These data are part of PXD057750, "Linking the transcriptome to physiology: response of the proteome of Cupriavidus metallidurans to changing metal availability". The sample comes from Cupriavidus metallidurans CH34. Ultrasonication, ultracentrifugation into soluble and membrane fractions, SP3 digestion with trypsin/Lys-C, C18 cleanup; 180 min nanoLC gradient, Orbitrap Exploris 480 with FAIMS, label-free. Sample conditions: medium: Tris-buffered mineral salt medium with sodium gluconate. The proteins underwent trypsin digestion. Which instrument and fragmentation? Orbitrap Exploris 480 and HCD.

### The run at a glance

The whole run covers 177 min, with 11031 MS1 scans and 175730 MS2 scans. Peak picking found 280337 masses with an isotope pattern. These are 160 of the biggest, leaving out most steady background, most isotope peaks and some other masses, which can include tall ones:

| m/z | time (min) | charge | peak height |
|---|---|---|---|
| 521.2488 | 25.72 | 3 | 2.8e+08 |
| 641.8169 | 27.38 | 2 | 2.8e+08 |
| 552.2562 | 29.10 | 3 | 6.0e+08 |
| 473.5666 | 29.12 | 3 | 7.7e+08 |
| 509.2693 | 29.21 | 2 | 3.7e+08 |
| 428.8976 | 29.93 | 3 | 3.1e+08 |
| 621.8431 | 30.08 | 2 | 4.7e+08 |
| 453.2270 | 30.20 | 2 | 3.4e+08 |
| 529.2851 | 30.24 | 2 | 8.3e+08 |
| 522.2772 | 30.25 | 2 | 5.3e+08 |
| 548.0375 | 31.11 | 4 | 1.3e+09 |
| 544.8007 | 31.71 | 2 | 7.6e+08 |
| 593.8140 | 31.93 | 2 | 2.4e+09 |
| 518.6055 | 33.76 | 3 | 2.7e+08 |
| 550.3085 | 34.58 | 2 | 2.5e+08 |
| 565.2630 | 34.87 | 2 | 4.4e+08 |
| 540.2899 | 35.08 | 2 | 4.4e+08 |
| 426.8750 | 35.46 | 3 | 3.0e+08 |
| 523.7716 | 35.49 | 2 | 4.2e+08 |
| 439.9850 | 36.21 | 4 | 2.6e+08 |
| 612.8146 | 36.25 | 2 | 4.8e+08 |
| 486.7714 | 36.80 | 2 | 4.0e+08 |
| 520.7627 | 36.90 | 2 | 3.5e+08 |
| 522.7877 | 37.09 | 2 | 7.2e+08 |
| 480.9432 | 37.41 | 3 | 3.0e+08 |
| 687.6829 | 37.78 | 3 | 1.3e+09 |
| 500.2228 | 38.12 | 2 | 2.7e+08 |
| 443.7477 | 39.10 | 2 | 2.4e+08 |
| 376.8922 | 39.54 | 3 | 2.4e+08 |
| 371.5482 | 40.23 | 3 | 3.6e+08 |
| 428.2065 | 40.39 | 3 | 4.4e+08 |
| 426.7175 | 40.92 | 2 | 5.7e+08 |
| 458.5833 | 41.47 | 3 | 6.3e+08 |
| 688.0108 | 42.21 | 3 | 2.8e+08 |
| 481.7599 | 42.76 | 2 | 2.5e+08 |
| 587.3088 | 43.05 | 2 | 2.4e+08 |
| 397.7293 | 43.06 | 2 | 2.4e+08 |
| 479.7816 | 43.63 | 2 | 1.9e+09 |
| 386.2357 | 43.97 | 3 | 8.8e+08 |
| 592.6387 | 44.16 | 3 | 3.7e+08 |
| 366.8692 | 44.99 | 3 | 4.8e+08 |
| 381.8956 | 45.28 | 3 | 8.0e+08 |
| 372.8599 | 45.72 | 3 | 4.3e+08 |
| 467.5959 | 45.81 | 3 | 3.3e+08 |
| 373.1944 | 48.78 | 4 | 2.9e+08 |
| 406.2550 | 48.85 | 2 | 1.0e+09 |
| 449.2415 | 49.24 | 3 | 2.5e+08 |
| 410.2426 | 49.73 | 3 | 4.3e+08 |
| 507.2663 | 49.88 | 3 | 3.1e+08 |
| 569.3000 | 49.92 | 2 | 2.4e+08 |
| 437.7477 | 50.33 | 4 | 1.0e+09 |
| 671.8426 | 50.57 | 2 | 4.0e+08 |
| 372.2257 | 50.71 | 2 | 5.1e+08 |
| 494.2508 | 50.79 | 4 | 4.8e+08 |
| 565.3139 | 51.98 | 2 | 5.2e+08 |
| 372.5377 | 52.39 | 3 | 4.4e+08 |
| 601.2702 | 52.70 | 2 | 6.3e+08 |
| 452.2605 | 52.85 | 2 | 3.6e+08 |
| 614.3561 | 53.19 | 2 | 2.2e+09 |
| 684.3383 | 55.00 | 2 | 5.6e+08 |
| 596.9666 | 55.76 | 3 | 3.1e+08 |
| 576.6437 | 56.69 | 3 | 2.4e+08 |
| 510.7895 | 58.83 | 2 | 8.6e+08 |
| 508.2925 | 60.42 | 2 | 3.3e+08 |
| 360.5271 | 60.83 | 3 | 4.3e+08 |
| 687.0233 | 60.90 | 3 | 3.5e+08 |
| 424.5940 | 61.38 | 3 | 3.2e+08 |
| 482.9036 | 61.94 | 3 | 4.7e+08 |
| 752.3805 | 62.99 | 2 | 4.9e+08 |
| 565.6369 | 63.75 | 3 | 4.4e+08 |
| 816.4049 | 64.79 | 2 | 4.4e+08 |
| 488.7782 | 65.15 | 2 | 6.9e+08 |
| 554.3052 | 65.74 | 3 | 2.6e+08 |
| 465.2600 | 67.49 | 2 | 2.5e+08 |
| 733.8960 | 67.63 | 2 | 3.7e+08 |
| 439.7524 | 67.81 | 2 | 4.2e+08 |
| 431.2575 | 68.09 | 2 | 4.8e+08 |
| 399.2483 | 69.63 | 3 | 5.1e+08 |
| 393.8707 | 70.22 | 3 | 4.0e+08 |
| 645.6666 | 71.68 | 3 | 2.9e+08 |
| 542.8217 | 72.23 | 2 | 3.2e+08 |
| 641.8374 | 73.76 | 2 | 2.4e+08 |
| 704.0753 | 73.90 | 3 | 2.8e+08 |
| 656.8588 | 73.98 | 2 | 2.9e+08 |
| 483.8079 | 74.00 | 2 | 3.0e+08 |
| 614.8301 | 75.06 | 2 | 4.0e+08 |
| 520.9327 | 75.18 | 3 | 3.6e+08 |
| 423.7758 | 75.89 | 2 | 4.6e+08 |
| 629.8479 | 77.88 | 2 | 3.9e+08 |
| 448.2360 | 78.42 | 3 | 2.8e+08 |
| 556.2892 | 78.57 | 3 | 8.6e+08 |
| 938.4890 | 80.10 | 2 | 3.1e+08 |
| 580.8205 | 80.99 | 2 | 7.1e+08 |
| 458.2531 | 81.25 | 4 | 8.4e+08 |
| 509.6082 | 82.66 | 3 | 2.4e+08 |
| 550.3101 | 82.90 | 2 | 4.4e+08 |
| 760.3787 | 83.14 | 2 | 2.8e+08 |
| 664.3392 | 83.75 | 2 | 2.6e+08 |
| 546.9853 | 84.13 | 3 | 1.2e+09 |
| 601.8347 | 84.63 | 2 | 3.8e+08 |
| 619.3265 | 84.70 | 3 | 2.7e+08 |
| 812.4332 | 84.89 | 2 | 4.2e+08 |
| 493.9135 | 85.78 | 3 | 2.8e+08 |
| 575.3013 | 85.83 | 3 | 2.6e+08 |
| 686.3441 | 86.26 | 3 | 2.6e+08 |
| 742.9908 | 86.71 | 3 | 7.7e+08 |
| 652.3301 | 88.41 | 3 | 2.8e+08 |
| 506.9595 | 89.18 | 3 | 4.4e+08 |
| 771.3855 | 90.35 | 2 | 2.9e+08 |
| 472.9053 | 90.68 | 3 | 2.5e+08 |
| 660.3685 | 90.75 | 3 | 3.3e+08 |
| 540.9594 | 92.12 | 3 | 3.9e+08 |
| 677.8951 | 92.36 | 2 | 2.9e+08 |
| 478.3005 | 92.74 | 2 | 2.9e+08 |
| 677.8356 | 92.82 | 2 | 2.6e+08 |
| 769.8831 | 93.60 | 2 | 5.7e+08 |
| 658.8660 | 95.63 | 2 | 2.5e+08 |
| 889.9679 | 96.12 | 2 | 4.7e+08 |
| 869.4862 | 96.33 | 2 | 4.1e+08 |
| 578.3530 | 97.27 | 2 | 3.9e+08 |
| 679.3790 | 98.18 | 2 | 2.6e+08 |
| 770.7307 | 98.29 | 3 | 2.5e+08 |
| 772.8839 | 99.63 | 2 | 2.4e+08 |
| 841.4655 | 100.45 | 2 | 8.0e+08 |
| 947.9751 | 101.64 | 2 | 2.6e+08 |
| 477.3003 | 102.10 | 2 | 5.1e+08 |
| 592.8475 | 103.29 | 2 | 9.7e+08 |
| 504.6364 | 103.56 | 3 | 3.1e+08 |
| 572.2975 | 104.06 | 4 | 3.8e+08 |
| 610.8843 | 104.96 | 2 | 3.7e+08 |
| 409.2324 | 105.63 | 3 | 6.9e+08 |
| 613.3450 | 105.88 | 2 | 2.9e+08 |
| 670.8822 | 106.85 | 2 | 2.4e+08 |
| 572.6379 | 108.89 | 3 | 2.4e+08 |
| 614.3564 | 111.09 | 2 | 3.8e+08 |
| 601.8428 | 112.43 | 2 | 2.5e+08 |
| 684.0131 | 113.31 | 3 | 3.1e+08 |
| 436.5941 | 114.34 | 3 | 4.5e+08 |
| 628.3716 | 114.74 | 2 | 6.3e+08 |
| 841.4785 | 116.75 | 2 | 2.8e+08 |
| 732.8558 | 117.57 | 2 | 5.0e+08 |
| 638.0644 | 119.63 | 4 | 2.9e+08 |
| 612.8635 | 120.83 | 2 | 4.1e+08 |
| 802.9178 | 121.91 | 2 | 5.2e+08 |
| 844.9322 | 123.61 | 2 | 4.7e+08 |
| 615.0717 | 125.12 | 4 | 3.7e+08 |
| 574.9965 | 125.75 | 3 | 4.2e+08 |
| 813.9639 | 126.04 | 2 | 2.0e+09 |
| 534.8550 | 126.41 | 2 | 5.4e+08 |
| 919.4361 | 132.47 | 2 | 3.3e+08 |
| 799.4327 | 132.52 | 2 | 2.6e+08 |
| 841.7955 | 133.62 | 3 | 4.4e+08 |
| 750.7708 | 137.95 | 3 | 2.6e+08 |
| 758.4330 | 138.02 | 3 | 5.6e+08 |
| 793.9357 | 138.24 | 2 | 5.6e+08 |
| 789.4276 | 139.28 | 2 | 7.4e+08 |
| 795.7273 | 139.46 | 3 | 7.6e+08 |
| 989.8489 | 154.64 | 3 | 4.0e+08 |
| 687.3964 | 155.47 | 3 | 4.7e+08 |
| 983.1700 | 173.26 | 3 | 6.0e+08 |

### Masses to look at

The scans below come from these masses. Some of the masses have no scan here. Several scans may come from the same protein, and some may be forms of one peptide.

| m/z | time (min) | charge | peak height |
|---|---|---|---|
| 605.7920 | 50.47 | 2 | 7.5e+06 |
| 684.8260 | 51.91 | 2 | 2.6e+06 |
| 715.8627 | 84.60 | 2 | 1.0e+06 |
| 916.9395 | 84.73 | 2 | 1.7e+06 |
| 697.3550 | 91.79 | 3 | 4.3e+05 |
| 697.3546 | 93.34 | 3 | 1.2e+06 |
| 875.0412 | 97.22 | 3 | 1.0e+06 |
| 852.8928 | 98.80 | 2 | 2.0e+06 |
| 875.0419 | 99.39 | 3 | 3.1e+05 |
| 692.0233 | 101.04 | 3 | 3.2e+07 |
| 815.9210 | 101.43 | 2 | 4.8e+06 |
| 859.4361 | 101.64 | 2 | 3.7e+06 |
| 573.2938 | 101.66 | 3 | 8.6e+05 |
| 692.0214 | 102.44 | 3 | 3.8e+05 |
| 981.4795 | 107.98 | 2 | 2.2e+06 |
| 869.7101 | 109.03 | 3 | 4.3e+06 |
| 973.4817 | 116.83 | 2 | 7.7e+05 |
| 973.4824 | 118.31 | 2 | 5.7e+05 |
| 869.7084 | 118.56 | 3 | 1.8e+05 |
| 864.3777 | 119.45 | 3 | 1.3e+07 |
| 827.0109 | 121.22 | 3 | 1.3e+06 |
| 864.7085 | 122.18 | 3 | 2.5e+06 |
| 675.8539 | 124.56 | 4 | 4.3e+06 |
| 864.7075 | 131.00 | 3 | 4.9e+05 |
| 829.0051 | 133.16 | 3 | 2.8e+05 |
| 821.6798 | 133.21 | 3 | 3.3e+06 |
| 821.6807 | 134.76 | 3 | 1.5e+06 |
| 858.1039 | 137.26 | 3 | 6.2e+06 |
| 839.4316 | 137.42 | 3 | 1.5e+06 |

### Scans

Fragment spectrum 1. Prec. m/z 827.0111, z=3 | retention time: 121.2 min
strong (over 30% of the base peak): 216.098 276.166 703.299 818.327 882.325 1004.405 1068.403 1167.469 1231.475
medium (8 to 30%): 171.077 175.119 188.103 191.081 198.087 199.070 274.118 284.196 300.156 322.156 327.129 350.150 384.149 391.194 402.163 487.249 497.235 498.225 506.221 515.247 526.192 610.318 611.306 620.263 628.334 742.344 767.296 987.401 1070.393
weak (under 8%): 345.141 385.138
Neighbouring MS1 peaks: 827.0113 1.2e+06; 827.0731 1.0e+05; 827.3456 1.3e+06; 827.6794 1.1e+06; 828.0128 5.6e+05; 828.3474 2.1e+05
Leading candidate: NTEGLLMTDSWYWDM[+15.9949]NDDTR
Estimated probability: 99%
Peak identities: 276.166 y2, 1004.405 y8-CH4SO, 1068.403 y8, 818.327 y7-CH4SO, 882.325 y7, 1167.469 y9-CH4SO, 216.098 b2, 703.299 y6-CH4SO, 1231.475 y9, 767.296 y6, 620.263 y5, 188.103 a2, 391.194 y3, 402.163 b4, 611.306 b6-NH3, 322.156 int(WY-CO), 515.247 b5, 175.119 y1, 628.334 b6, 198.087 b2-H2O, 610.318 b6-H2O, 199.070 b2-NH3, 384.149 y6(2+), 526.192 y8-NH3(2+), 487.249 a5, 506.221 y4, 742.344 b7-NH3, 327.129 b3-H2O, 274.118 int(SW), 350.150 int(WY), 498.225 b5-NH3, 284.196 int(GLL), 300.156 int(EGL), 497.235 b5-H2O, 385.138 b4-NH3, 345.141 b3

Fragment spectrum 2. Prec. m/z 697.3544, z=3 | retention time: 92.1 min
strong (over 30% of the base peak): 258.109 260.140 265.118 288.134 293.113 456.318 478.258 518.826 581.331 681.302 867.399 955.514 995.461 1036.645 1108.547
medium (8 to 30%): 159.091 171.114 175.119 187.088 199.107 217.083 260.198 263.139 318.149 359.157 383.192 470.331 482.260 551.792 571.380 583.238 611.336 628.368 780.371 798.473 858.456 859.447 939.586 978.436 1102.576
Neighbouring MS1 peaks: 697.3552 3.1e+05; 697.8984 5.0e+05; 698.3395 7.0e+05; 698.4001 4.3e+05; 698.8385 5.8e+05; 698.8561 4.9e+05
Leading candidate: KM[+15.9949]PSSLQAADYSAISTYLK
Estimated probability: 60%
Alternative assignments: another sequence or form, 40%
Peak identities: 260.198 y2, 859.447 b8, 611.336 y5

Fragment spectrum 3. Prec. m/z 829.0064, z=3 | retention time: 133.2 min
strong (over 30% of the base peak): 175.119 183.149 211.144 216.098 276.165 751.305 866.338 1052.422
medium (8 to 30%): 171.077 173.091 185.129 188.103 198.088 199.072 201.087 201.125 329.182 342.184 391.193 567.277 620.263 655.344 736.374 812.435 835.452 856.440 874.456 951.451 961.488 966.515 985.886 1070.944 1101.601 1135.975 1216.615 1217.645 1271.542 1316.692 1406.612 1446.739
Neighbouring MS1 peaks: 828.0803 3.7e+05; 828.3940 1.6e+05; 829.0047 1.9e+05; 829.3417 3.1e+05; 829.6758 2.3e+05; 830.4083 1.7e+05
Compared with scan 1, this peptide measures about 5.99 Da heavier. Shared peaks include scan 1's b2, y1, y2, y3 and y5.
Leading candidate: NTEGLLMTDSWYWDMNDDTR + a sodium ion in place of a proton (+21.982 Da) (site open)
Estimated probability: 90%
Peak identities: 276.165 y2, 175.119 y1, 751.305 y6, 866.338 y7, 216.098 b2, 188.103 a2, 1070.944 y17(2+), 391.193 y3, 985.886 y15(2+), 198.088 b2-H2O, 620.263 y5, 199.072 b2-NH3

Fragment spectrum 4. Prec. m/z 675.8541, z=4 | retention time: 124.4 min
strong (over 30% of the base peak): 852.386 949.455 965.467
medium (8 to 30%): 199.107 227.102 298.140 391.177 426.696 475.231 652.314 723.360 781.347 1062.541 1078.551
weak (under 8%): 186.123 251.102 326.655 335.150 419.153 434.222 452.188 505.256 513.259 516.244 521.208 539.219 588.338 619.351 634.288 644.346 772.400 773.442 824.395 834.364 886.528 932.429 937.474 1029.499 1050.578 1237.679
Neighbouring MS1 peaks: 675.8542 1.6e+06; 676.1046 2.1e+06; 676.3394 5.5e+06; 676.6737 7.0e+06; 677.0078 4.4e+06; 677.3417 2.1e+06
Leading candidate: KMPSSLQAADYSAISTYLK[+57.0215]AVEAAK
Estimated probability: 40%
Alternative assignments: another sequence or form, 60%
Peak identities: 723.360 b14-H2O(2+), 1237.679 y11, 619.351 y11(2+), 773.442 y7, 513.259 b5-H2O, 644.346 b6, 772.400 b7, 1029.499 b10, 588.338 y6, 886.528 y8

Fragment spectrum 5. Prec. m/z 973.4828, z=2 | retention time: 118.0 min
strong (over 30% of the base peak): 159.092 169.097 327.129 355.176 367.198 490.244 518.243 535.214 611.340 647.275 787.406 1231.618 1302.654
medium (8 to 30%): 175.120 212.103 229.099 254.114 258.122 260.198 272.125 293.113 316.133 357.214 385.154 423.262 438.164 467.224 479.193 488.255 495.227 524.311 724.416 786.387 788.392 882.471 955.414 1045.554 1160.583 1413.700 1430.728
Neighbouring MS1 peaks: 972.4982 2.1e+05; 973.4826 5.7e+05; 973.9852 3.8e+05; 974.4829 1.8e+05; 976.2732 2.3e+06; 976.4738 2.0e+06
Leading candidate: MPSSLQAADYSAISTYLK
Estimated probability: 99%
Peak identities: 1302.654 y12, 611.340 y5, 1231.618 y11, 385.154 b4-H2O, 254.114 int(PSS-H2O), 260.198 y2, 1045.554 y9, 316.133 b3, 786.387 b8, 272.125 int(PSS), 1160.583 y10, 1430.728 y13, 1413.700 y13-NH3, 724.416 y6, 524.311 y4, 229.099 b2, 423.262 y3

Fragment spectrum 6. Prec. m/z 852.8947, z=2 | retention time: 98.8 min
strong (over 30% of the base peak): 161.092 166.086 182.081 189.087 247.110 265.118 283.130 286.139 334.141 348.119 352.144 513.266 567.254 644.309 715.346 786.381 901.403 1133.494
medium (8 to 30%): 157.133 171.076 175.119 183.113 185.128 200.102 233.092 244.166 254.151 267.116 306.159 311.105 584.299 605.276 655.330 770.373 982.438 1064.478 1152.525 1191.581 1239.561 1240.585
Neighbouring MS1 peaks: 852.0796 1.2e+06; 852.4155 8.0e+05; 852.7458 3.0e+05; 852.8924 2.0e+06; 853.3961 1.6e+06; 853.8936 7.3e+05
Compared with scan 5, this peptide measures about 241.18 Da lighter. Shared peaks include scan 5's b8. Moved by the same mass: scan 5's y3 to 182.081 (y1 here), y4 to 283.130 (y2 here).
Leading candidate: MPSSLQAADYSAISTY
Estimated probability: 90%
Peak identities: 901.403 b9, 182.081 y1, 283.130 y2, 1133.494 b11-H2O, 786.381 b8, 644.309 b6, 513.266 int(PSSLQ), 265.118 y2-H2O, 715.346 b7, 1064.478 b10

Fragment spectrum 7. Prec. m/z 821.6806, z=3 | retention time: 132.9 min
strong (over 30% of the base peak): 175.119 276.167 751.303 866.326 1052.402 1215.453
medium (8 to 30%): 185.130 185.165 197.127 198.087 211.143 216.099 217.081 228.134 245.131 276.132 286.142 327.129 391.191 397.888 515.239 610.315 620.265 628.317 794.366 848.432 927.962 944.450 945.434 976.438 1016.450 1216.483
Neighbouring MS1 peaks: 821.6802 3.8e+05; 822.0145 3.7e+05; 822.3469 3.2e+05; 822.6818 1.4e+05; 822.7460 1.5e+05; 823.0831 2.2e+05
Against scan 1, the neutral mass is about 15.99 Da lighter. The peaks in common include that scan's b2, b5, y1, y2, y3 and y5. Moved by the same mass: scan 1's y6 to 751.303, y7 to 866.326, y8 to 1052.402.
Leading candidate: NTEGLLMTDSWYWDMNDDTR
Estimated probability: 99%
Peak identities: 276.167 y2, 1052.402 y8, 866.326 y7, 751.303 y6, 1215.453 y9, 175.119 y1, 216.099 b2, 620.265 y5, 391.191 y3, 217.081 int(TD), 610.315 b6-H2O, 515.239 b5, 198.087 b2-H2O, 245.131 int(LM), 327.129 b3-H2O

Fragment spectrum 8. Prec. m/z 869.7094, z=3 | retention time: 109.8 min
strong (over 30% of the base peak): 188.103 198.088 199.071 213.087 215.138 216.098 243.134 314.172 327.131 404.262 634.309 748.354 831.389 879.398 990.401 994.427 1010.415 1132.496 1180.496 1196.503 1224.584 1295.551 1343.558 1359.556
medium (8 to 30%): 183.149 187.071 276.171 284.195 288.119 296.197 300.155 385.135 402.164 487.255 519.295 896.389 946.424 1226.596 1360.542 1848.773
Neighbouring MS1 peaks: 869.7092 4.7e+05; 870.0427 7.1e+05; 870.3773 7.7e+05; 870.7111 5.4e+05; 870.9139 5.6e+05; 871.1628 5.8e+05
Against scan 1, the neutral mass is about 128.09 Da heavier. The peaks in common include that scan's b2 and b4. Moved by the same mass: scan 1's y2 to 404.262 (y3 here), y3 to 519.295 (y4 here), y4 to 634.309 (y5 here), y5 to 748.354 (y6 here).
Leading candidate: NTEGLLM[+15.9949]TDSWYWDMNDDTRK
Estimated probability: 99%
Peak identities: 216.098 b2, 404.262 y3, 1180.496 y9, 994.427 y8, 188.103 a2, 1196.503 y19(2+), 879.398 y7, 1343.558 y10, 198.088 b2-H2O, 327.131 b3-H2O, 748.354 y6, 199.071 b2-NH3, 634.309 y5, 990.401 y15(2+), 300.155 int(EGL), 288.119 int(TEG), 284.195 int(GLL), 187.071 int(EG), 519.295 y4, 385.135 b4-NH3, 402.164 b4

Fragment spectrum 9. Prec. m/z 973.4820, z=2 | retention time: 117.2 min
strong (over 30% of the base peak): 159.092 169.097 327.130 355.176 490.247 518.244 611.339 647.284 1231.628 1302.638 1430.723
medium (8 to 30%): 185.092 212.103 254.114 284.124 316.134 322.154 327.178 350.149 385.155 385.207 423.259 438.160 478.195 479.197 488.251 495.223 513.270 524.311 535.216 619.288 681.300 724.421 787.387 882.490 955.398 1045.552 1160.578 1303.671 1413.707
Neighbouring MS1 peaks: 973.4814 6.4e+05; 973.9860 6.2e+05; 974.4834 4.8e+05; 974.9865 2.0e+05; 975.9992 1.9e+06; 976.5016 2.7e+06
Same precursor as scan 5. The peaks in common include that scan's y3, y4, y5, y6, y9, y10, y11 and y13.
Leading candidate: MPSSLQAADYSAISTYLK
Estimated probability: 99%
Peak identities: 611.339 y5, 1231.628 y11, 1430.723 y13, 1160.578 y10, 385.155 b4-H2O, 1045.552 y9, 316.134 b3, 385.207 int(PSSL), 882.490 y8, 724.421 y6, 524.311 y4, 423.259 y3

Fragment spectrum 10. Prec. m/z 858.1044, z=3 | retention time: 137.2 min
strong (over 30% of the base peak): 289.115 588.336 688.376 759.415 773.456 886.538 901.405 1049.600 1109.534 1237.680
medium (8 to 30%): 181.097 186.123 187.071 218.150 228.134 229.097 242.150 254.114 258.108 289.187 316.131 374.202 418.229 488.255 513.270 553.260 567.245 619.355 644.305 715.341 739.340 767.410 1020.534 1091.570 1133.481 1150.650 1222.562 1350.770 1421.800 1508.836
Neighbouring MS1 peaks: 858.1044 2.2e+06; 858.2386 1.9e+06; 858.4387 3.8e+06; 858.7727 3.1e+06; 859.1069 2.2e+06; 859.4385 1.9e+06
Relative to scan 5, the neutral mass is about 626.34 Da heavier. The peaks in common include that scan's b2 and b3. Moved by the same mass: that scan's y2 to 886.538 (y8 here), y3 to 1049.600 (y9 here), y4 to 1150.650 (y10 here), y5 to 1237.680 (y11 here), y6 to 1350.770 (y12 here).
Leading candidate: MPSSLQAADYSAISTYLK[+57.0215]AVEAAK
Estimated probability: 90%
Peak identities: 1237.680 y11, 588.336 y6, 901.405 b9, 773.456 y7, 886.538 y8, 1049.600 y9, 1150.650 y10, 418.229 y4, 1350.770 y12, 289.187 y3, 258.108 int(AAD), 316.131 b3, 218.150 y2, 1222.562 b12, 513.270 int(PSSLQ), 242.150 int(LQ), 1020.534 y19-NH3(2+), 1421.800 y13, 644.305 b6, 1508.836 y14, 715.341 b7, 1133.481 b11-H2O, 229.097 b2, 187.071 int(AD)

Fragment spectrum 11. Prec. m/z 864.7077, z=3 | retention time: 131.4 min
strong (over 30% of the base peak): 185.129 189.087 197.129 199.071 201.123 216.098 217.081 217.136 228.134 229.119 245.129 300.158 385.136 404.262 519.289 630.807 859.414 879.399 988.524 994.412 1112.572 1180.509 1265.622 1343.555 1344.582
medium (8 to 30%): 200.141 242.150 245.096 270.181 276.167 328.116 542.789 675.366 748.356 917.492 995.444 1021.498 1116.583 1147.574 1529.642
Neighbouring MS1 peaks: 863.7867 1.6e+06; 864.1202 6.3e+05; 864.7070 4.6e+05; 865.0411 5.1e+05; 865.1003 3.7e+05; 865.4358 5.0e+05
Relative to scan 8, this peptide measures about 15.01 Da lighter. Shared peaks include scan 8's y3, y4, y6, y7, y8, y9 and y10.
Leading candidate: N[+0.9840]TEGLLMTDSWYWDMNDDTRK
Estimated probability: 75%
Alternative assignments: NTEGLLMTDSWYWDMNDDTRK selected as M+1, 5%; another sequence or form, 20%
A deamidated peptide is hard to tell from a heavier isotope of the unmodified one.
Peak identities, assuming the first: 1180.509 y9, 994.412 y8, 1343.555 y10, 404.262 y3, 879.399 y7, 199.071 b2-H2O, 217.081 b2, 385.136 b4-H2O, 217.136 int(LM-CO), 189.087 a2, 245.129 int(LM), 519.289 y4, 748.356 y6, 1529.642 y11, 328.116 b3-H2O

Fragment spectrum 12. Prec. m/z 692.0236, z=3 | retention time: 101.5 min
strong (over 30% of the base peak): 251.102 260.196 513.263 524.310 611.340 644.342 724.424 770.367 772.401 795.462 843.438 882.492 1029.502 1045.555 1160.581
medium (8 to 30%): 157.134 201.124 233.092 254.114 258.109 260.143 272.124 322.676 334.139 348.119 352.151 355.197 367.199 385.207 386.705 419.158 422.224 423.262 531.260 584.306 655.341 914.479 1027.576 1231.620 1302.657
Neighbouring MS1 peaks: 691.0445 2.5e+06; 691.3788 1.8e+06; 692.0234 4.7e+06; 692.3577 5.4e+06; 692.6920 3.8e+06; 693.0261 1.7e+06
Against scan 5, the neutral mass is about 128.10 Da heavier. The peaks in common include that scan's y3, y4, y5, y6, y9, y10, y11 and y12. Shifted by that mass: that scan's b8 to 914.479 (b9 here).
Leading candidate: KMPSSLQAADYSAISTYLK
Estimated probability: 99%
Peak identities: 611.340 y5, 882.492 y8, 1029.502 b10, 724.424 y6, 795.462 y7, 772.401 b7, 513.263 int(PSSLQ), 644.342 b6, 1160.581 y10, 251.102 int(YS), 260.196 y2, 843.438 b8, 1045.555 y9, 524.310 y4, 423.262 y3, 531.260 b5, 334.139 int(STY-H2O), 260.143 b2, 385.207 int(PSSL), 584.306 int(PSSLQA), 258.109 int(AAD), 422.224 b8(2+), 254.114 int(PSS-H2O), 914.479 b9, 1231.620 y11, 352.151 int(STY), 386.705 b7(2+), 201.124 int(SL), 1302.657 y12, 272.124 int(PSS), 322.676 b6(2+), 233.092 int(YS-H2O)

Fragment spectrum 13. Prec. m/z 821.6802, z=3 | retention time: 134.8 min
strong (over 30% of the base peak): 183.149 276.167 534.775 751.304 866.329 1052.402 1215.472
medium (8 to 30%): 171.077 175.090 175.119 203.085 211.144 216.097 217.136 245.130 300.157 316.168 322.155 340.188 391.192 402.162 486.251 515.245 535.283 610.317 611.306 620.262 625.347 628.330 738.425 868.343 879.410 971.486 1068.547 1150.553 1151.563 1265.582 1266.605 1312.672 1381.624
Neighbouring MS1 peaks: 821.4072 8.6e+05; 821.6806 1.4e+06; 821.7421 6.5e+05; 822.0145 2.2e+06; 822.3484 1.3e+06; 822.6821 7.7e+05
Same precursor as scan 7, but 2 min later. Shared peaks include scan 7's y1, y2, y3, y5, y6, y7, y8 and y9.
Leading candidate: NTEGLLMTDSWYWDMNDDTR
Estimated probability: 99%
Peak identities: 276.167 y2, 866.329 y7, 1052.402 y8, 751.304 y6, 1215.472 y9, 175.119 y1, 620.262 y5, 216.097 b2, 391.192 y3, 402.162 b4, 611.306 b6-NH3, 515.245 b5, 628.330 b6, 610.317 b6-H2O, 217.136 int(LM-CO), 300.157 int(EGL), 245.130 int(LM)

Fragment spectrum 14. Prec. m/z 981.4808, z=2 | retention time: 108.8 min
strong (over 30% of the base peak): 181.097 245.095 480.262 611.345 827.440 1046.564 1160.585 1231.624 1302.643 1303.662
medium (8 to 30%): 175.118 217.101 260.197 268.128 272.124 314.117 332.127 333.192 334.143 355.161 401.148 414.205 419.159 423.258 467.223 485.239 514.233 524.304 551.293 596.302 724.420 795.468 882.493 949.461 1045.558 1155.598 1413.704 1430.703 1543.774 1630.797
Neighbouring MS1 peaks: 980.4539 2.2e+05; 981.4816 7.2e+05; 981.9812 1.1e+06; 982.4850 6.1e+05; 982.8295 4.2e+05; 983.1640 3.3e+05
Relative to scan 5, this peptide measures about 16.00 Da heavier. Recurring here: scan 5's y4, y5, y6, y9, y10, y11, y12 and y13. Moved by the same mass: that scan's b2 to 245.095, b3 to 332.127.
Leading candidate: M[+15.9949]PSSLQAADYSAISTYLK
Estimated probability: 99%
Peak identities: 245.095 b2, 1302.643 y12, 611.345 y5, 1231.624 y11, 181.097 b2-CH4SO, 1160.585 y10, 423.258 y3, 401.148 b4-H2O, 1413.704 y13-NH3, 1430.703 y13, 268.128 b3-CH4SO, 795.468 y7, 419.159 b4, 1045.558 y9, 260.197 y2, 332.127 b3, 217.101 a2, 355.161 b4-CH4SO, 882.493 y8, 596.302 b6-CH4SO, 314.117 b3-H2O, 272.124 int(PSS), 1543.774 y14, 524.304 y4, 514.233 b5-H2O, 724.420 y6

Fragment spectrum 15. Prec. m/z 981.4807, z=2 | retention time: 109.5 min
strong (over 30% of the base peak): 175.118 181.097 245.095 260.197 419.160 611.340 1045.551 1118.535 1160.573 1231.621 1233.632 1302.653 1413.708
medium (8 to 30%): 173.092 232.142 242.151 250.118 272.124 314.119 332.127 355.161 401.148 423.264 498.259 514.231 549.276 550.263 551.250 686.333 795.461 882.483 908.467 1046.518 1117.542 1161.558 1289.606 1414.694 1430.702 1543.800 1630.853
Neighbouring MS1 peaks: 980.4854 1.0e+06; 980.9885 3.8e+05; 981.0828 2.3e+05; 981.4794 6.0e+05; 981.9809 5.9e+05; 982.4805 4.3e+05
Same precursor as scan 14. The peaks in common include that scan's y7, y8, y9, y10, y11, y12, y13 and y14.
Leading candidate: M[+15.9949]PSSLQAADYSAISTYLK
Estimated probability: 99%
Peak identities: 245.095 b2, 611.340 y5, 181.097 b2-CH4SO, 1231.621 y11, 1302.653 y12, 1160.573 y10, 1045.551 y9, 260.197 y2, 1413.708 y13-NH3, 419.160 b4, 401.148 b4-H2O, 1430.702 y13, 272.124 int(PSS), 355.161 b4-CH4SO, 1543.800 y14, 314.119 b3-H2O, 514.231 b5-H2O, 423.264 y3, 332.127 b3, 1630.853 y15, 882.483 y8, 795.461 y7, 242.151 int(LQ)

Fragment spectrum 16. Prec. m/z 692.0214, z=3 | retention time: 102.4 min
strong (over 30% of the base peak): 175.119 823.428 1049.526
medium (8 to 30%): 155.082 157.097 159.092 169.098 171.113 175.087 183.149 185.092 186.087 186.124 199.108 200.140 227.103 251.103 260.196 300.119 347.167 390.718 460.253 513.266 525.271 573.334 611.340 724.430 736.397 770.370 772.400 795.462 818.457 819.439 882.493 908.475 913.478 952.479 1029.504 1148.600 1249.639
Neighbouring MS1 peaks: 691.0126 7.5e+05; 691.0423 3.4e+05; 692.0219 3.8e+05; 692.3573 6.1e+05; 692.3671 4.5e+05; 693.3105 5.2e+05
The same precursor as scan 12. The peaks in common include that scan's b7, b10, y2, y5, y6, y7 and y8.
Leading candidate: KMPSSLQAADYSAISTYLK
Estimated probability: 90%
Peak identities: 882.493 y8, 724.430 y6, 611.340 y5, 795.462 y7, 1029.504 b10, 772.400 b7, 260.196 y2

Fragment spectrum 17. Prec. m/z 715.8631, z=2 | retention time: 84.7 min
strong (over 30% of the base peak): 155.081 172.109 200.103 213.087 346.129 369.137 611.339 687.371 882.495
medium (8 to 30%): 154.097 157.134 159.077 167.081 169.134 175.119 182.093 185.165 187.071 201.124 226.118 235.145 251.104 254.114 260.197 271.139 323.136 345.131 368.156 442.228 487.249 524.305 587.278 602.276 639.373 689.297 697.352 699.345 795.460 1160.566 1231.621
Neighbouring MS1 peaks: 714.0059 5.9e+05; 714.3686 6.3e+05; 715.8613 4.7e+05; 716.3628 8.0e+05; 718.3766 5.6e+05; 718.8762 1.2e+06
Against scan 9, the neutral mass is about 515.24 Da lighter. Shared peaks include scan 9's y4, y5, y8, y10 and y11.
Leading candidate: QAADYSAISTYLK
Estimated probability: 99%
Peak identities: 882.495 y8, 369.137 b4-NH3, 172.109 a2, 611.339 y5, 200.103 b2, 795.460 y7, 260.197 y2, 182.093 b2-H2O, 1231.621 y11, 254.114 b3-NH3, 187.071 int(AD), 689.297 b7-H2O, 524.305 y4, 368.156 b4-H2O, 251.104 int(YS), 159.077 int(SA), 201.124 int(IS), 1160.566 y10, 271.139 b3

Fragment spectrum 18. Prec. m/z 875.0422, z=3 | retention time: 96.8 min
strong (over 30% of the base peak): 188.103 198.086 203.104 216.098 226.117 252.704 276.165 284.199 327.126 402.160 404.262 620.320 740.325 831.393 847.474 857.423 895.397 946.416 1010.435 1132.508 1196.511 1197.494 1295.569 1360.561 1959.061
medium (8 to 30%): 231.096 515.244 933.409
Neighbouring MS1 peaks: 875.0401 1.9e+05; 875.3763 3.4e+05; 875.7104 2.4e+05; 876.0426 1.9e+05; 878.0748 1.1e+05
Compared with scan 8, the neutral mass is about 16.00 Da heavier. The peaks in common include scan 8's b2, b4 and y3. Moved by the same mass: that scan's y7 to 895.397, y8 to 1010.435, y9 to 1196.511.
Leading candidate: NTEGLLM[+15.9949]TDSWYWDM[+15.9949]NDDTRK
Estimated probability: 90%
Peak identities: 216.098 b2, 1132.508 y9-CH4SO, 404.262 y3, 1295.569 y10-CH4SO, 188.103 a2, 198.086 b2-H2O, 1010.435 y8, 1196.511 y9, 831.393 y7-CH4SO, 402.160 b4, 895.397 y7, 203.104 int(TE-CO), 327.126 b3-H2O, 284.199 int(GLL), 515.244 b5, 231.096 int(TE)

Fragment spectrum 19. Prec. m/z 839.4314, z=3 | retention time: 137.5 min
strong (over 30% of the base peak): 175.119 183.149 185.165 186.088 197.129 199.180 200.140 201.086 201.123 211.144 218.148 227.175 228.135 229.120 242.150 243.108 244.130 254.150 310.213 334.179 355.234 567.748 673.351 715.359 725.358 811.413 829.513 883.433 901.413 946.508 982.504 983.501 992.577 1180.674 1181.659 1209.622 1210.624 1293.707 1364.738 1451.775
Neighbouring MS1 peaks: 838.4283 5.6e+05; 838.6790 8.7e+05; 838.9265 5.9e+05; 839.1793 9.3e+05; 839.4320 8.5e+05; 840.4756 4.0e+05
Leading candidate: MPSSLQAADYSAISTYLKAVEAAK selected as M+1
Estimated probability: 85%
Alternative assignments: another sequence or form, 15%
Peak identities: 1180.674 y11, 201.123 y2-NH3, 200.140 y2-H2O, 829.513 y8, 218.148 y2, 901.413 b9, 992.577 y9, 715.359 b7

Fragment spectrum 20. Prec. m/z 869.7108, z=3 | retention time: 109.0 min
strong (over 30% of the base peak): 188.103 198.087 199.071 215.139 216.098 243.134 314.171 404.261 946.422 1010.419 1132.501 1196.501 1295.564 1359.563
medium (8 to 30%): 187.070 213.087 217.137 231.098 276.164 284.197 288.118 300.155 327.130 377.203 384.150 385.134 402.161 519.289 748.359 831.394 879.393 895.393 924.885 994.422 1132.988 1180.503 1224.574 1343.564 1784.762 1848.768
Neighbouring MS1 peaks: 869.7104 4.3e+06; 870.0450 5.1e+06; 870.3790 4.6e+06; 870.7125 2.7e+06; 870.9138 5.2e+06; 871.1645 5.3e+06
The same precursor as scan 8. A modification may sit on another residue here, which would move the fragments between the two sites. Shared peaks include that scan's b2, b4, y3, y4 and y6.
Leading candidate: NTEGLLMTDSWYWDM[+15.9949]NDDTRK
Estimated probability: 98%
Peak identities: 216.098 b2, 188.103 a2, 404.261 y3, 1196.501 y9, 1132.501 y9-CH4SO, 1359.563 y10, 198.087 b2-H2O, 1295.564 y10-CH4SO, 1010.419 y8, 946.422 y8-CH4SO, 199.071 b2-NH3, 895.393 y7, 831.394 y7-CH4SO, 402.161 b4, 327.130 b3-H2O, 213.087 int(TE-H2O), 519.289 y4, 748.359 y6, 300.155 int(EGL), 284.197 int(GLL), 288.118 int(TEG), 385.134 b4-NH3, 187.070 int(EG), 384.150 b4-H2O, 924.885 y14(2+), 231.098 int(TE), 1784.762 y14-CH4SO

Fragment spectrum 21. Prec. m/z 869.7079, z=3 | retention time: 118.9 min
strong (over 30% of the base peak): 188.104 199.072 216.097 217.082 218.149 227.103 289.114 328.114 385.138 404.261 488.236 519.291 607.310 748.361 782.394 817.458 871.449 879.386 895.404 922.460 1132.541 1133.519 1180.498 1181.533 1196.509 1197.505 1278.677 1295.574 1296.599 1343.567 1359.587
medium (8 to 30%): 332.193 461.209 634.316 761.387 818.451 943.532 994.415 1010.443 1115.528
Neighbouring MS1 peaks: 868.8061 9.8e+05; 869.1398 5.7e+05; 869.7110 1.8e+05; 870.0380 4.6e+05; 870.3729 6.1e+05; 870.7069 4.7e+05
The same precursor as scan 8, but 9 min later. Recurring here: scan 8's y4, y5, y6, y7, y8, y9, y10 and y19(2+).
Leading candidate: NTEGLLM[+15.9949]TDSWYWDMNDDTRK
Estimated probability: 90%
Peak identities: 404.261 y3, 199.072 b2-NH3, 1196.509 y19(2+), 519.291 y4, 216.097 b2, 1343.567 y10, 748.361 y6, 879.386 y7, 1180.498 y9, 385.138 b4-NH3, 328.114 b3-NH3, 188.104 a2, 634.316 y5, 994.415 y8

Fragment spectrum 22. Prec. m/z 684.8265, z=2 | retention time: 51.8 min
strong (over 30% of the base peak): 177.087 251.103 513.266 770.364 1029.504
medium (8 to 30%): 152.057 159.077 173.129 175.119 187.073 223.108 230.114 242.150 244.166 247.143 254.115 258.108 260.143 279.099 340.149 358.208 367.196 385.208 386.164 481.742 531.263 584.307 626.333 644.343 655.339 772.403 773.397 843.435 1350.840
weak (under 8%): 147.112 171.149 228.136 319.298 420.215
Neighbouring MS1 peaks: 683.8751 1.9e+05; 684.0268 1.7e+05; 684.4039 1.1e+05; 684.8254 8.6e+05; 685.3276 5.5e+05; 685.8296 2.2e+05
Against scan 16, the neutral mass is about 705.40 Da lighter. The peaks in common include that scan's b7 and b10. Shifted by that mass: scan 16's y8 to 177.087 (y2 here).
Leading candidate: KMPSSLQAADYSA
Estimated probability: 99%
Peak identities: 177.087 y2, 1029.504 b10, 251.103 int(YS), 513.266 int(PSSLQ), 258.108 int(AAD), 223.108 int(YS-CO), 385.208 int(PSSL), 772.403 b7, 584.307 int(PSSLQA), 159.077 y2-H2O, 843.435 b8, 187.073 int(AD), 386.164 int(QAAD), 260.143 b2, 644.343 b6, 340.149 y3, 242.150 int(LQ), 626.333 b6-H2O, 279.099 int(DY), 531.263 b5

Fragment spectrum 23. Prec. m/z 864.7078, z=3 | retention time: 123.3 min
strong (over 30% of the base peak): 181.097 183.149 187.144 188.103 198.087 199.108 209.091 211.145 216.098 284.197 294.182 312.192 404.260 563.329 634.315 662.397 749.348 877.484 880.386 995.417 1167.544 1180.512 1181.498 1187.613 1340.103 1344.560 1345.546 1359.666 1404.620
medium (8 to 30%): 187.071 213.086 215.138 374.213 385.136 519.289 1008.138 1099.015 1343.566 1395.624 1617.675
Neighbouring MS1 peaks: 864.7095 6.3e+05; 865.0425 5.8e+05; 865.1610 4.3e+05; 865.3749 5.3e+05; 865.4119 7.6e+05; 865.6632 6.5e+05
Against scan 21, this peptide measures about 15.00 Da lighter. The peaks in common include that scan's b2, y3, y4 and y5.
Leading candidate: NTEGLLMTDSWYWDMN[+0.9840]DDTRK
Estimated probability: 99%
Peak identities: 404.260 y3, 1181.498 y9, 216.098 b2, 880.386 y7, 1344.560 y10, 995.417 y8, 188.103 a2, 634.315 y5, 1180.512 y19-NH3(2+), 749.348 y6, 198.087 b2-H2O, 284.197 int(GLL), 1617.675 y12, 187.071 int(EG), 519.289 y4, 385.136 b4-NH3

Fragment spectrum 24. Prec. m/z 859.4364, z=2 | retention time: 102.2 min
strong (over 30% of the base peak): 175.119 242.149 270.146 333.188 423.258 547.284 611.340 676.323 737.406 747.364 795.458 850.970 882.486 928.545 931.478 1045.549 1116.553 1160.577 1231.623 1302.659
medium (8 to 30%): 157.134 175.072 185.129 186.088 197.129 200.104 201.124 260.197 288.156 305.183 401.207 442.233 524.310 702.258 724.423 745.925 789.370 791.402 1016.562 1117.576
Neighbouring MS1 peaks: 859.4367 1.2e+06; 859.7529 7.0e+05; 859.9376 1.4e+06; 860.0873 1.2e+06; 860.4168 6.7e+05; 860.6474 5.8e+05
Relative to scan 9, this peptide measures about 228.09 Da lighter. Recurring here: scan 9's y3, y4, y5, y6, y8, y9, y10 and y11.
Leading candidate: SSLQAADYSAISTYLK
Estimated probability: 99%
Peak identities: 611.340 y5, 1302.659 y12, 1231.623 y11, 270.146 b3-H2O, 795.458 y7, 242.149 int(LQ), 1160.577 y10, 882.486 y8, 1045.549 y9, 423.258 y3, 157.134 int(AI-CO), 200.104 int(QA), 724.423 y6, 524.310 y4, 175.072 b2, 201.124 int(SL), 260.197 y2, 185.129 int(AI), 288.156 b3

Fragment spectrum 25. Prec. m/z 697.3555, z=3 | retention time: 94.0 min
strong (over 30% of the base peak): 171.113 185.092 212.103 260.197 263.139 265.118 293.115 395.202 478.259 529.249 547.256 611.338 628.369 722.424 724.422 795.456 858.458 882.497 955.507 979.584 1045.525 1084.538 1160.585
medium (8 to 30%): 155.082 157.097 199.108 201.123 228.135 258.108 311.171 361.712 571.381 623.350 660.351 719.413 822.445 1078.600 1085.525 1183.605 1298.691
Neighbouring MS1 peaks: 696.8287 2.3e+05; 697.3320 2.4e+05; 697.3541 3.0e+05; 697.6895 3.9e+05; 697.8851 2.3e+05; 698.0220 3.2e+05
Against scan 12, this peptide measures about 16.00 Da heavier. Recurring here: scan 12's y2, y5, y6, y7, y8 and y10. Shifted by that mass: that scan's b5 to 547.256, b6 to 660.351.
Leading candidate: KM[+15.9949]PSSLQAADYSAISTYLK
Estimated probability: 90%
Peak identities: 611.338 y5, 882.497 y8, 724.422 y6, 795.456 y7, 547.256 b5, 260.197 y2, 1045.525 precursor(2+), 529.249 b5-H2O, 1160.585 y10, 258.108 int(AAD), 660.351 b6

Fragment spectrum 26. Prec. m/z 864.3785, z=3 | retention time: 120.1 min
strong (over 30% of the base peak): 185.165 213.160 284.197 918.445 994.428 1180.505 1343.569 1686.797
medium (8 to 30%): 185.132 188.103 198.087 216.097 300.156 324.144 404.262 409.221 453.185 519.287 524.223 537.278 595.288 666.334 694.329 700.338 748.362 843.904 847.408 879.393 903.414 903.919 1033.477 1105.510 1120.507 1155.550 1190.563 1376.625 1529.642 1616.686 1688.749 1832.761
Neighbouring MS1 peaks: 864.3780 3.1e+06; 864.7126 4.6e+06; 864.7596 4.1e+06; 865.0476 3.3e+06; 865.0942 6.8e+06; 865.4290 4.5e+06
Compared with scan 23, this peptide measures about 0.99 Da lighter. Recurring here: that scan's b2, y3 and y4. Moved by the same mass: that scan's y6 to 748.362, y7 to 879.393, y8 to 994.428, y9 to 1180.505, y10 to 1343.569.
Leading candidate: NTEGLLMTDSWYWDMNDDTRK
Estimated probability: 99%
Peak identities: 1180.505 y9, 994.428 y8, 1343.569 y10, 216.097 b2, 879.393 y7, 404.262 y3, 188.103 a2, 198.087 b2-H2O, 748.362 y6, 300.156 int(EGL), 1832.761 y14, 1616.686 y12, 1529.642 y11, 519.287 y4
Likely interfering peptide: VLAVAEWHPNVGGAASDAFYQSFR (3+), giving 213.160 b2, 284.197 b3, 409.221 y3, 537.278 y4, 700.338 y5, 847.408 y6, 918.445 y7, 1033.477 y8, 1120.507 y9, 1376.625 y13, 1686.797 y16

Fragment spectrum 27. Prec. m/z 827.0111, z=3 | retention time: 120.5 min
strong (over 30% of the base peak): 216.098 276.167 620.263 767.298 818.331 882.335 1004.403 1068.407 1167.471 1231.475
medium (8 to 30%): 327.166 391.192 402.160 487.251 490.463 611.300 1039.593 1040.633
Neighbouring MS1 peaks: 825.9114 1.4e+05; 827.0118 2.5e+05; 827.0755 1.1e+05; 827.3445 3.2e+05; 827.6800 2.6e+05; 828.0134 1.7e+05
The same precursor as scan 1. Recurring here: scan 1's b4, y2, y3, y5, y6, y7, y8 and y9.
Leading candidate: NTEGLLMTDSWYWDM[+15.9949]NDDTR
Estimated probability: 90%
Peak identities: 276.167 y2, 1004.403 y8-CH4SO, 1068.407 y8, 818.331 y7-CH4SO, 882.335 y7, 216.098 b2, 1231.475 y9, 1167.471 y9-CH4SO, 767.298 y6, 620.263 y5, 611.300 b6-NH3, 402.160 b4, 391.192 y3

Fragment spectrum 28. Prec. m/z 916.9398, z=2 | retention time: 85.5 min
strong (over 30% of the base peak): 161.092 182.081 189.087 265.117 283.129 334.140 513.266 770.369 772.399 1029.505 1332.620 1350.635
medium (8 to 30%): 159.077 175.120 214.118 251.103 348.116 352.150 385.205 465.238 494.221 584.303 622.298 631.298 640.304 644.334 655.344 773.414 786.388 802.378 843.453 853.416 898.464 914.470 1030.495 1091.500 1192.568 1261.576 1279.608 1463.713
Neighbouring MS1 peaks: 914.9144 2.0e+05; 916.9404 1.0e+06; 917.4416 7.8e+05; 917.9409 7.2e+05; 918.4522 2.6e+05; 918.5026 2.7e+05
Relative to scan 6, the neutral mass is about 128.09 Da heavier. Shared peaks include that scan's y1 and y2. Shifted by that mass: that scan's b6 to 772.399 (b7 here), b7 to 843.453 (b8 here), b8 to 914.470 (b9 here), b9 to 1029.505 (b10 here), b10 to 1192.568 (b11 here).
Leading candidate: KMPSSLQAADYSAISTY
Estimated probability: 99%
Peak identities: 189.087 int(ST), 1029.505 b10, 1350.635 b13, 182.081 y1, 283.129 y2, 161.092 int(ST-CO), 513.266 int(PSSLQ), 265.117 y2-H2O, 1332.620 b13-H2O, 772.399 b7, 631.298 b12-H2O(2+), 914.470 b9, 640.304 b12(2+), 584.303 int(PSSLQA), 644.334 b6, 1261.576 b12-H2O, 1279.608 b12, 1192.568 b11, 385.205 int(PSSL), 352.150 y3-H2O, 1463.713 b14, 843.453 b8, 251.103 int(YS), 159.077 int(SA), 465.238 y4-H2O

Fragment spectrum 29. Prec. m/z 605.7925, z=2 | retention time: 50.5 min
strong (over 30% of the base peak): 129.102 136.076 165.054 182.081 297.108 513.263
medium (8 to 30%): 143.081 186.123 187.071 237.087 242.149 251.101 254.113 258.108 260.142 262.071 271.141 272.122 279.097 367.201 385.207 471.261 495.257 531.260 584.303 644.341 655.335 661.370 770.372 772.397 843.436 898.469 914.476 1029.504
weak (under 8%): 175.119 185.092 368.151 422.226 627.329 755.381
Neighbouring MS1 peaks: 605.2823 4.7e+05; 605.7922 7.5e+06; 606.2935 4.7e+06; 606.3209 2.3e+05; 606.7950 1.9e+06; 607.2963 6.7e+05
Against scan 22, the neutral mass is about 158.07 Da lighter. Shared peaks include that scan's b2, b5, b6, b7, b8 and b10. Moved by the same mass: that scan's y3 to 182.081 (y1 here).
Leading candidate: KMPSSLQAADY
Estimated probability: 99%
Peak identities: 182.081 y1, 136.076 immonium Y, 297.108 y2, 513.263 int(PSSLQ), 772.397 b7, 644.341 b6, 385.207 int(PSSL), 1029.504 b10, 584.303 int(PSSLQA), 260.142 b2, 258.108 int(AAD), 843.436 b8, 187.071 int(AD), 279.097 y2-H2O, 143.081 int(AA), 531.260 b5, 254.113 int(PSS-H2O), 272.122 int(PSS), 914.476 b9, 271.141 int(QAA), 242.149 int(LQ), 368.151 y3, 185.092 int(PS), 422.226 b8(2+), 755.381 b7-NH3

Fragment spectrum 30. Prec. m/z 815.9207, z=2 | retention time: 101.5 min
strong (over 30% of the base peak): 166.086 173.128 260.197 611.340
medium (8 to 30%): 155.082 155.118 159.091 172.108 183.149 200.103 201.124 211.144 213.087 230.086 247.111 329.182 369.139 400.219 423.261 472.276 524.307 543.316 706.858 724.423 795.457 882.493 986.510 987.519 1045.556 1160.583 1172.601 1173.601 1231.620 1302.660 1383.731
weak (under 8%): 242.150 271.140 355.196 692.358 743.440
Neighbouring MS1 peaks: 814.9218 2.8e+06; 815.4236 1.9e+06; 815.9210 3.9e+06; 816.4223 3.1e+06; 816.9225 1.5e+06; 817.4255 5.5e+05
Against scan 24, this peptide measures about 87.03 Da lighter. Recurring here: that scan's y5, y6, y7, y8, y9, y10, y11 and y12. Moved by the same mass: that scan's b3 to 201.124 (b2 here).
Leading candidate: SLQAADYSAISTYLK
Estimated probability: 99%
Peak identities: 173.128 a2, 260.197 y2, 611.340 y5, 329.182 b3, 201.124 b2, 1231.620 y11, 1160.583 y10, 882.493 y8, 1302.660 y12, 200.103 int(QA), 1045.556 y9, 724.423 y6, 524.307 y4, 400.219 b4, 172.108 int(QA-CO), 423.261 y3, 795.457 y7, 706.858 y13-H2O(2+), 242.150 int(LQ), 271.140 int(QAA)

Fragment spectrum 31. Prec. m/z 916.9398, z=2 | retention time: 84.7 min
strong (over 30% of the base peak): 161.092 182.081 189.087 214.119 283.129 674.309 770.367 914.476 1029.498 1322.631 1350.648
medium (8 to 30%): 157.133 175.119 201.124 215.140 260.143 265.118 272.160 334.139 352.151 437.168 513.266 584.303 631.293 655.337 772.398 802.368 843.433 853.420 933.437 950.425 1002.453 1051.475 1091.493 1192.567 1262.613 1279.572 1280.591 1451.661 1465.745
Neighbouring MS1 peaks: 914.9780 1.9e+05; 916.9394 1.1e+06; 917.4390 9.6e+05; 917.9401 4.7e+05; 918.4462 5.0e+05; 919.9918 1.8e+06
Same precursor as scan 28. Recurring here: scan 28's b7, b9, b10, b11, b13, y1 and y2.
Leading candidate: KMPSSLQAADYSAISTY
Estimated probability: 99%
Peak identities: 283.129 y2, 182.081 y1, 189.087 int(ST), 1350.648 b13, 1029.498 b10, 161.092 int(ST-CO), 914.476 b9, 772.398 b7, 352.151 y3-H2O, 265.118 y2-H2O, 513.266 int(PSSLQ), 584.303 int(PSSLQA), 843.433 b8, 260.143 b2, 272.160 int(SAI), 631.293 b12-H2O(2+), 437.168 int(ADYS), 1192.567 b11, 201.124 int(SL)

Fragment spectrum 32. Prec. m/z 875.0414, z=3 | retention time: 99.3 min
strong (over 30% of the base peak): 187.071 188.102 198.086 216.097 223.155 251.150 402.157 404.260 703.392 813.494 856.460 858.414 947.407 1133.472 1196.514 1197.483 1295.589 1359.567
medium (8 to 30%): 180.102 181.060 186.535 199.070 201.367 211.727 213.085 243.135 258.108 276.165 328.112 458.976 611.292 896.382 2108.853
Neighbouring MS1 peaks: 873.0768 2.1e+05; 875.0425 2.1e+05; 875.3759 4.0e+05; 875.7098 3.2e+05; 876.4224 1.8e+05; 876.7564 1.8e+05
The same precursor as scan 18, but 2 min later. The peaks in common include that scan's b2, b4, y3 and y9.
Leading candidate: NTEGLLM[+15.9949]TDSWYWDM[+15.9949]NDDTRK
Estimated probability: 90%
Peak identities: 216.097 b2, 188.102 a2, 1196.514 y9, 198.086 b2-H2O, 404.260 y3, 858.414 b8-H2O, 402.157 b4, 1359.567 y10, 187.071 int(EG), 199.070 b2-NH3, 611.292 b6-NH3, 2108.853 y16, 328.112 b3-NH3

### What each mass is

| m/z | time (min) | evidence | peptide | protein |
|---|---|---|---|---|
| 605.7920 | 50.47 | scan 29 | KMPSSLQAADY | ABC-type transporter, periplasmic component (Q1LHI6) |
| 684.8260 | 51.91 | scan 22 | KMPSSLQAADYSA | ABC-type transporter, periplasmic component (Q1LHI6) |
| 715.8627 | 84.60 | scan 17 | QAADYSAISTYLK | ABC-type transporter, periplasmic component (Q1LHI6) |
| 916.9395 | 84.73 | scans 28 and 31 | KMPSSLQAADYSAISTY | ABC-type transporter, periplasmic component (Q1LHI6) |
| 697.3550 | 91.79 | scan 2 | KM[+15.9949]PSSLQAADYSAISTYLK (uncertain) | ABC-type transporter, periplasmic component (Q1LHI6), if the peptide is right |
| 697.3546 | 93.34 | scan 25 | KM[+15.9949]PSSLQAADYSAISTYLK | ABC-type transporter, periplasmic component (Q1LHI6) |
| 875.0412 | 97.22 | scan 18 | NTEGLLM[+15.9949]TDSWYWDM[+15.9949]NDDTRK | ABC-type transporter, periplasmic component (Q1LHI6) |
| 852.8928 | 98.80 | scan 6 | MPSSLQAADYSAISTY | ABC-type transporter, periplasmic component (Q1LHI6) |
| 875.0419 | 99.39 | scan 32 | NTEGLLM[+15.9949]TDSWYWDM[+15.9949]NDDTRK | ABC-type transporter, periplasmic component (Q1LHI6) |
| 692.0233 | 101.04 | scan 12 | KMPSSLQAADYSAISTYLK | ABC-type transporter, periplasmic component (Q1LHI6) |
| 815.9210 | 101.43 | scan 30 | SLQAADYSAISTYLK | ABC-type transporter, periplasmic component (Q1LHI6) |
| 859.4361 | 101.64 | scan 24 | SSLQAADYSAISTYLK | ABC-type transporter, periplasmic component (Q1LHI6) |
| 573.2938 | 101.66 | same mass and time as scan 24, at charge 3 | SSLQAADYSAISTYLK | ABC-type transporter, periplasmic component (Q1LHI6) |
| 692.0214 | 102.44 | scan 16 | KMPSSLQAADYSAISTYLK | ABC-type transporter, periplasmic component (Q1LHI6) |
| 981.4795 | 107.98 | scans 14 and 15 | M[+15.9949]PSSLQAADYSAISTYLK | ABC-type transporter, periplasmic component (Q1LHI6) |
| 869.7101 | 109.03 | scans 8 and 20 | NTEGLLM[+15.9949]TDSWYWDMNDDTRK | ABC-type transporter, periplasmic component (Q1LHI6) |
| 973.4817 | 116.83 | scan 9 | MPSSLQAADYSAISTYLK | ABC-type transporter, periplasmic component (Q1LHI6) |
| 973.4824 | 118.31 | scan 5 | MPSSLQAADYSAISTYLK | ABC-type transporter, periplasmic component (Q1LHI6) |
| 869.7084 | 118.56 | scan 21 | NTEGLLM[+15.9949]TDSWYWDMNDDTRK | ABC-type transporter, periplasmic component (Q1LHI6) |
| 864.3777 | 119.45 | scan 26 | NTEGLLMTDSWYWDMNDDTRK | ABC-type transporter, periplasmic component (Q1LHI6) |
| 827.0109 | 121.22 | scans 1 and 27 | NTEGLLMTDSWYWDM[+15.9949]NDDTR | ABC-type transporter, periplasmic component (Q1LHI6) |
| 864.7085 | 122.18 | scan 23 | NTEGLLMTDSWYWDMN[+0.9840]DDTRK | ABC-type transporter, periplasmic component (Q1LHI6) |
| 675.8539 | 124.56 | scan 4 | KMPSSLQAADYSAISTYLK[+57.0215]AVEAAK (only a guess) | ABC-type transporter, periplasmic component (Q1LHI6), if the peptide is right |
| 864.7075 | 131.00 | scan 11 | N[+0.9840]TEGLLMTDSWYWDMNDDTRK (uncertain) | ABC-type transporter, periplasmic component (Q1LHI6) |
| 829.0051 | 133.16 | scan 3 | NTEGLLMTDSWYWDMNDDTR + a sodium ion in place of a proton (+21.982 Da) (site open) | ABC-type transporter, periplasmic component (Q1LHI6) |
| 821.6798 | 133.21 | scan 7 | NTEGLLMTDSWYWDMNDDTR | ABC-type transporter, periplasmic component (Q1LHI6) |
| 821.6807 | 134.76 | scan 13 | NTEGLLMTDSWYWDMNDDTR | ABC-type transporter, periplasmic component (Q1LHI6) |
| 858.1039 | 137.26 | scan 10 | MPSSLQAADYSAISTYLK[+57.0215]AVEAAK | ABC-type transporter, periplasmic component (Q1LHI6) |
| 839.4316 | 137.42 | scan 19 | MPSSLQAADYSAISTYLKAVEAAK selected as M+1 | ABC-type transporter, periplasmic component (Q1LHI6) |

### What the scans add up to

- Scans 1, 3, 5, 6, 7, 8, 9, 10, 11, 12, 13, 14, 15, 16, 17, 18, 19, 20, 21, 22, 23, 24, 25, 26, 27, 28, 29, 30, 31 and 32: 12 peptides of ABC-type transporter, periplasmic component (Rmet_3518, Q1LHI6). These scans cover residues 269-289 and 300-324 of its 402 residues. Scans 2 and 4 may belong here too.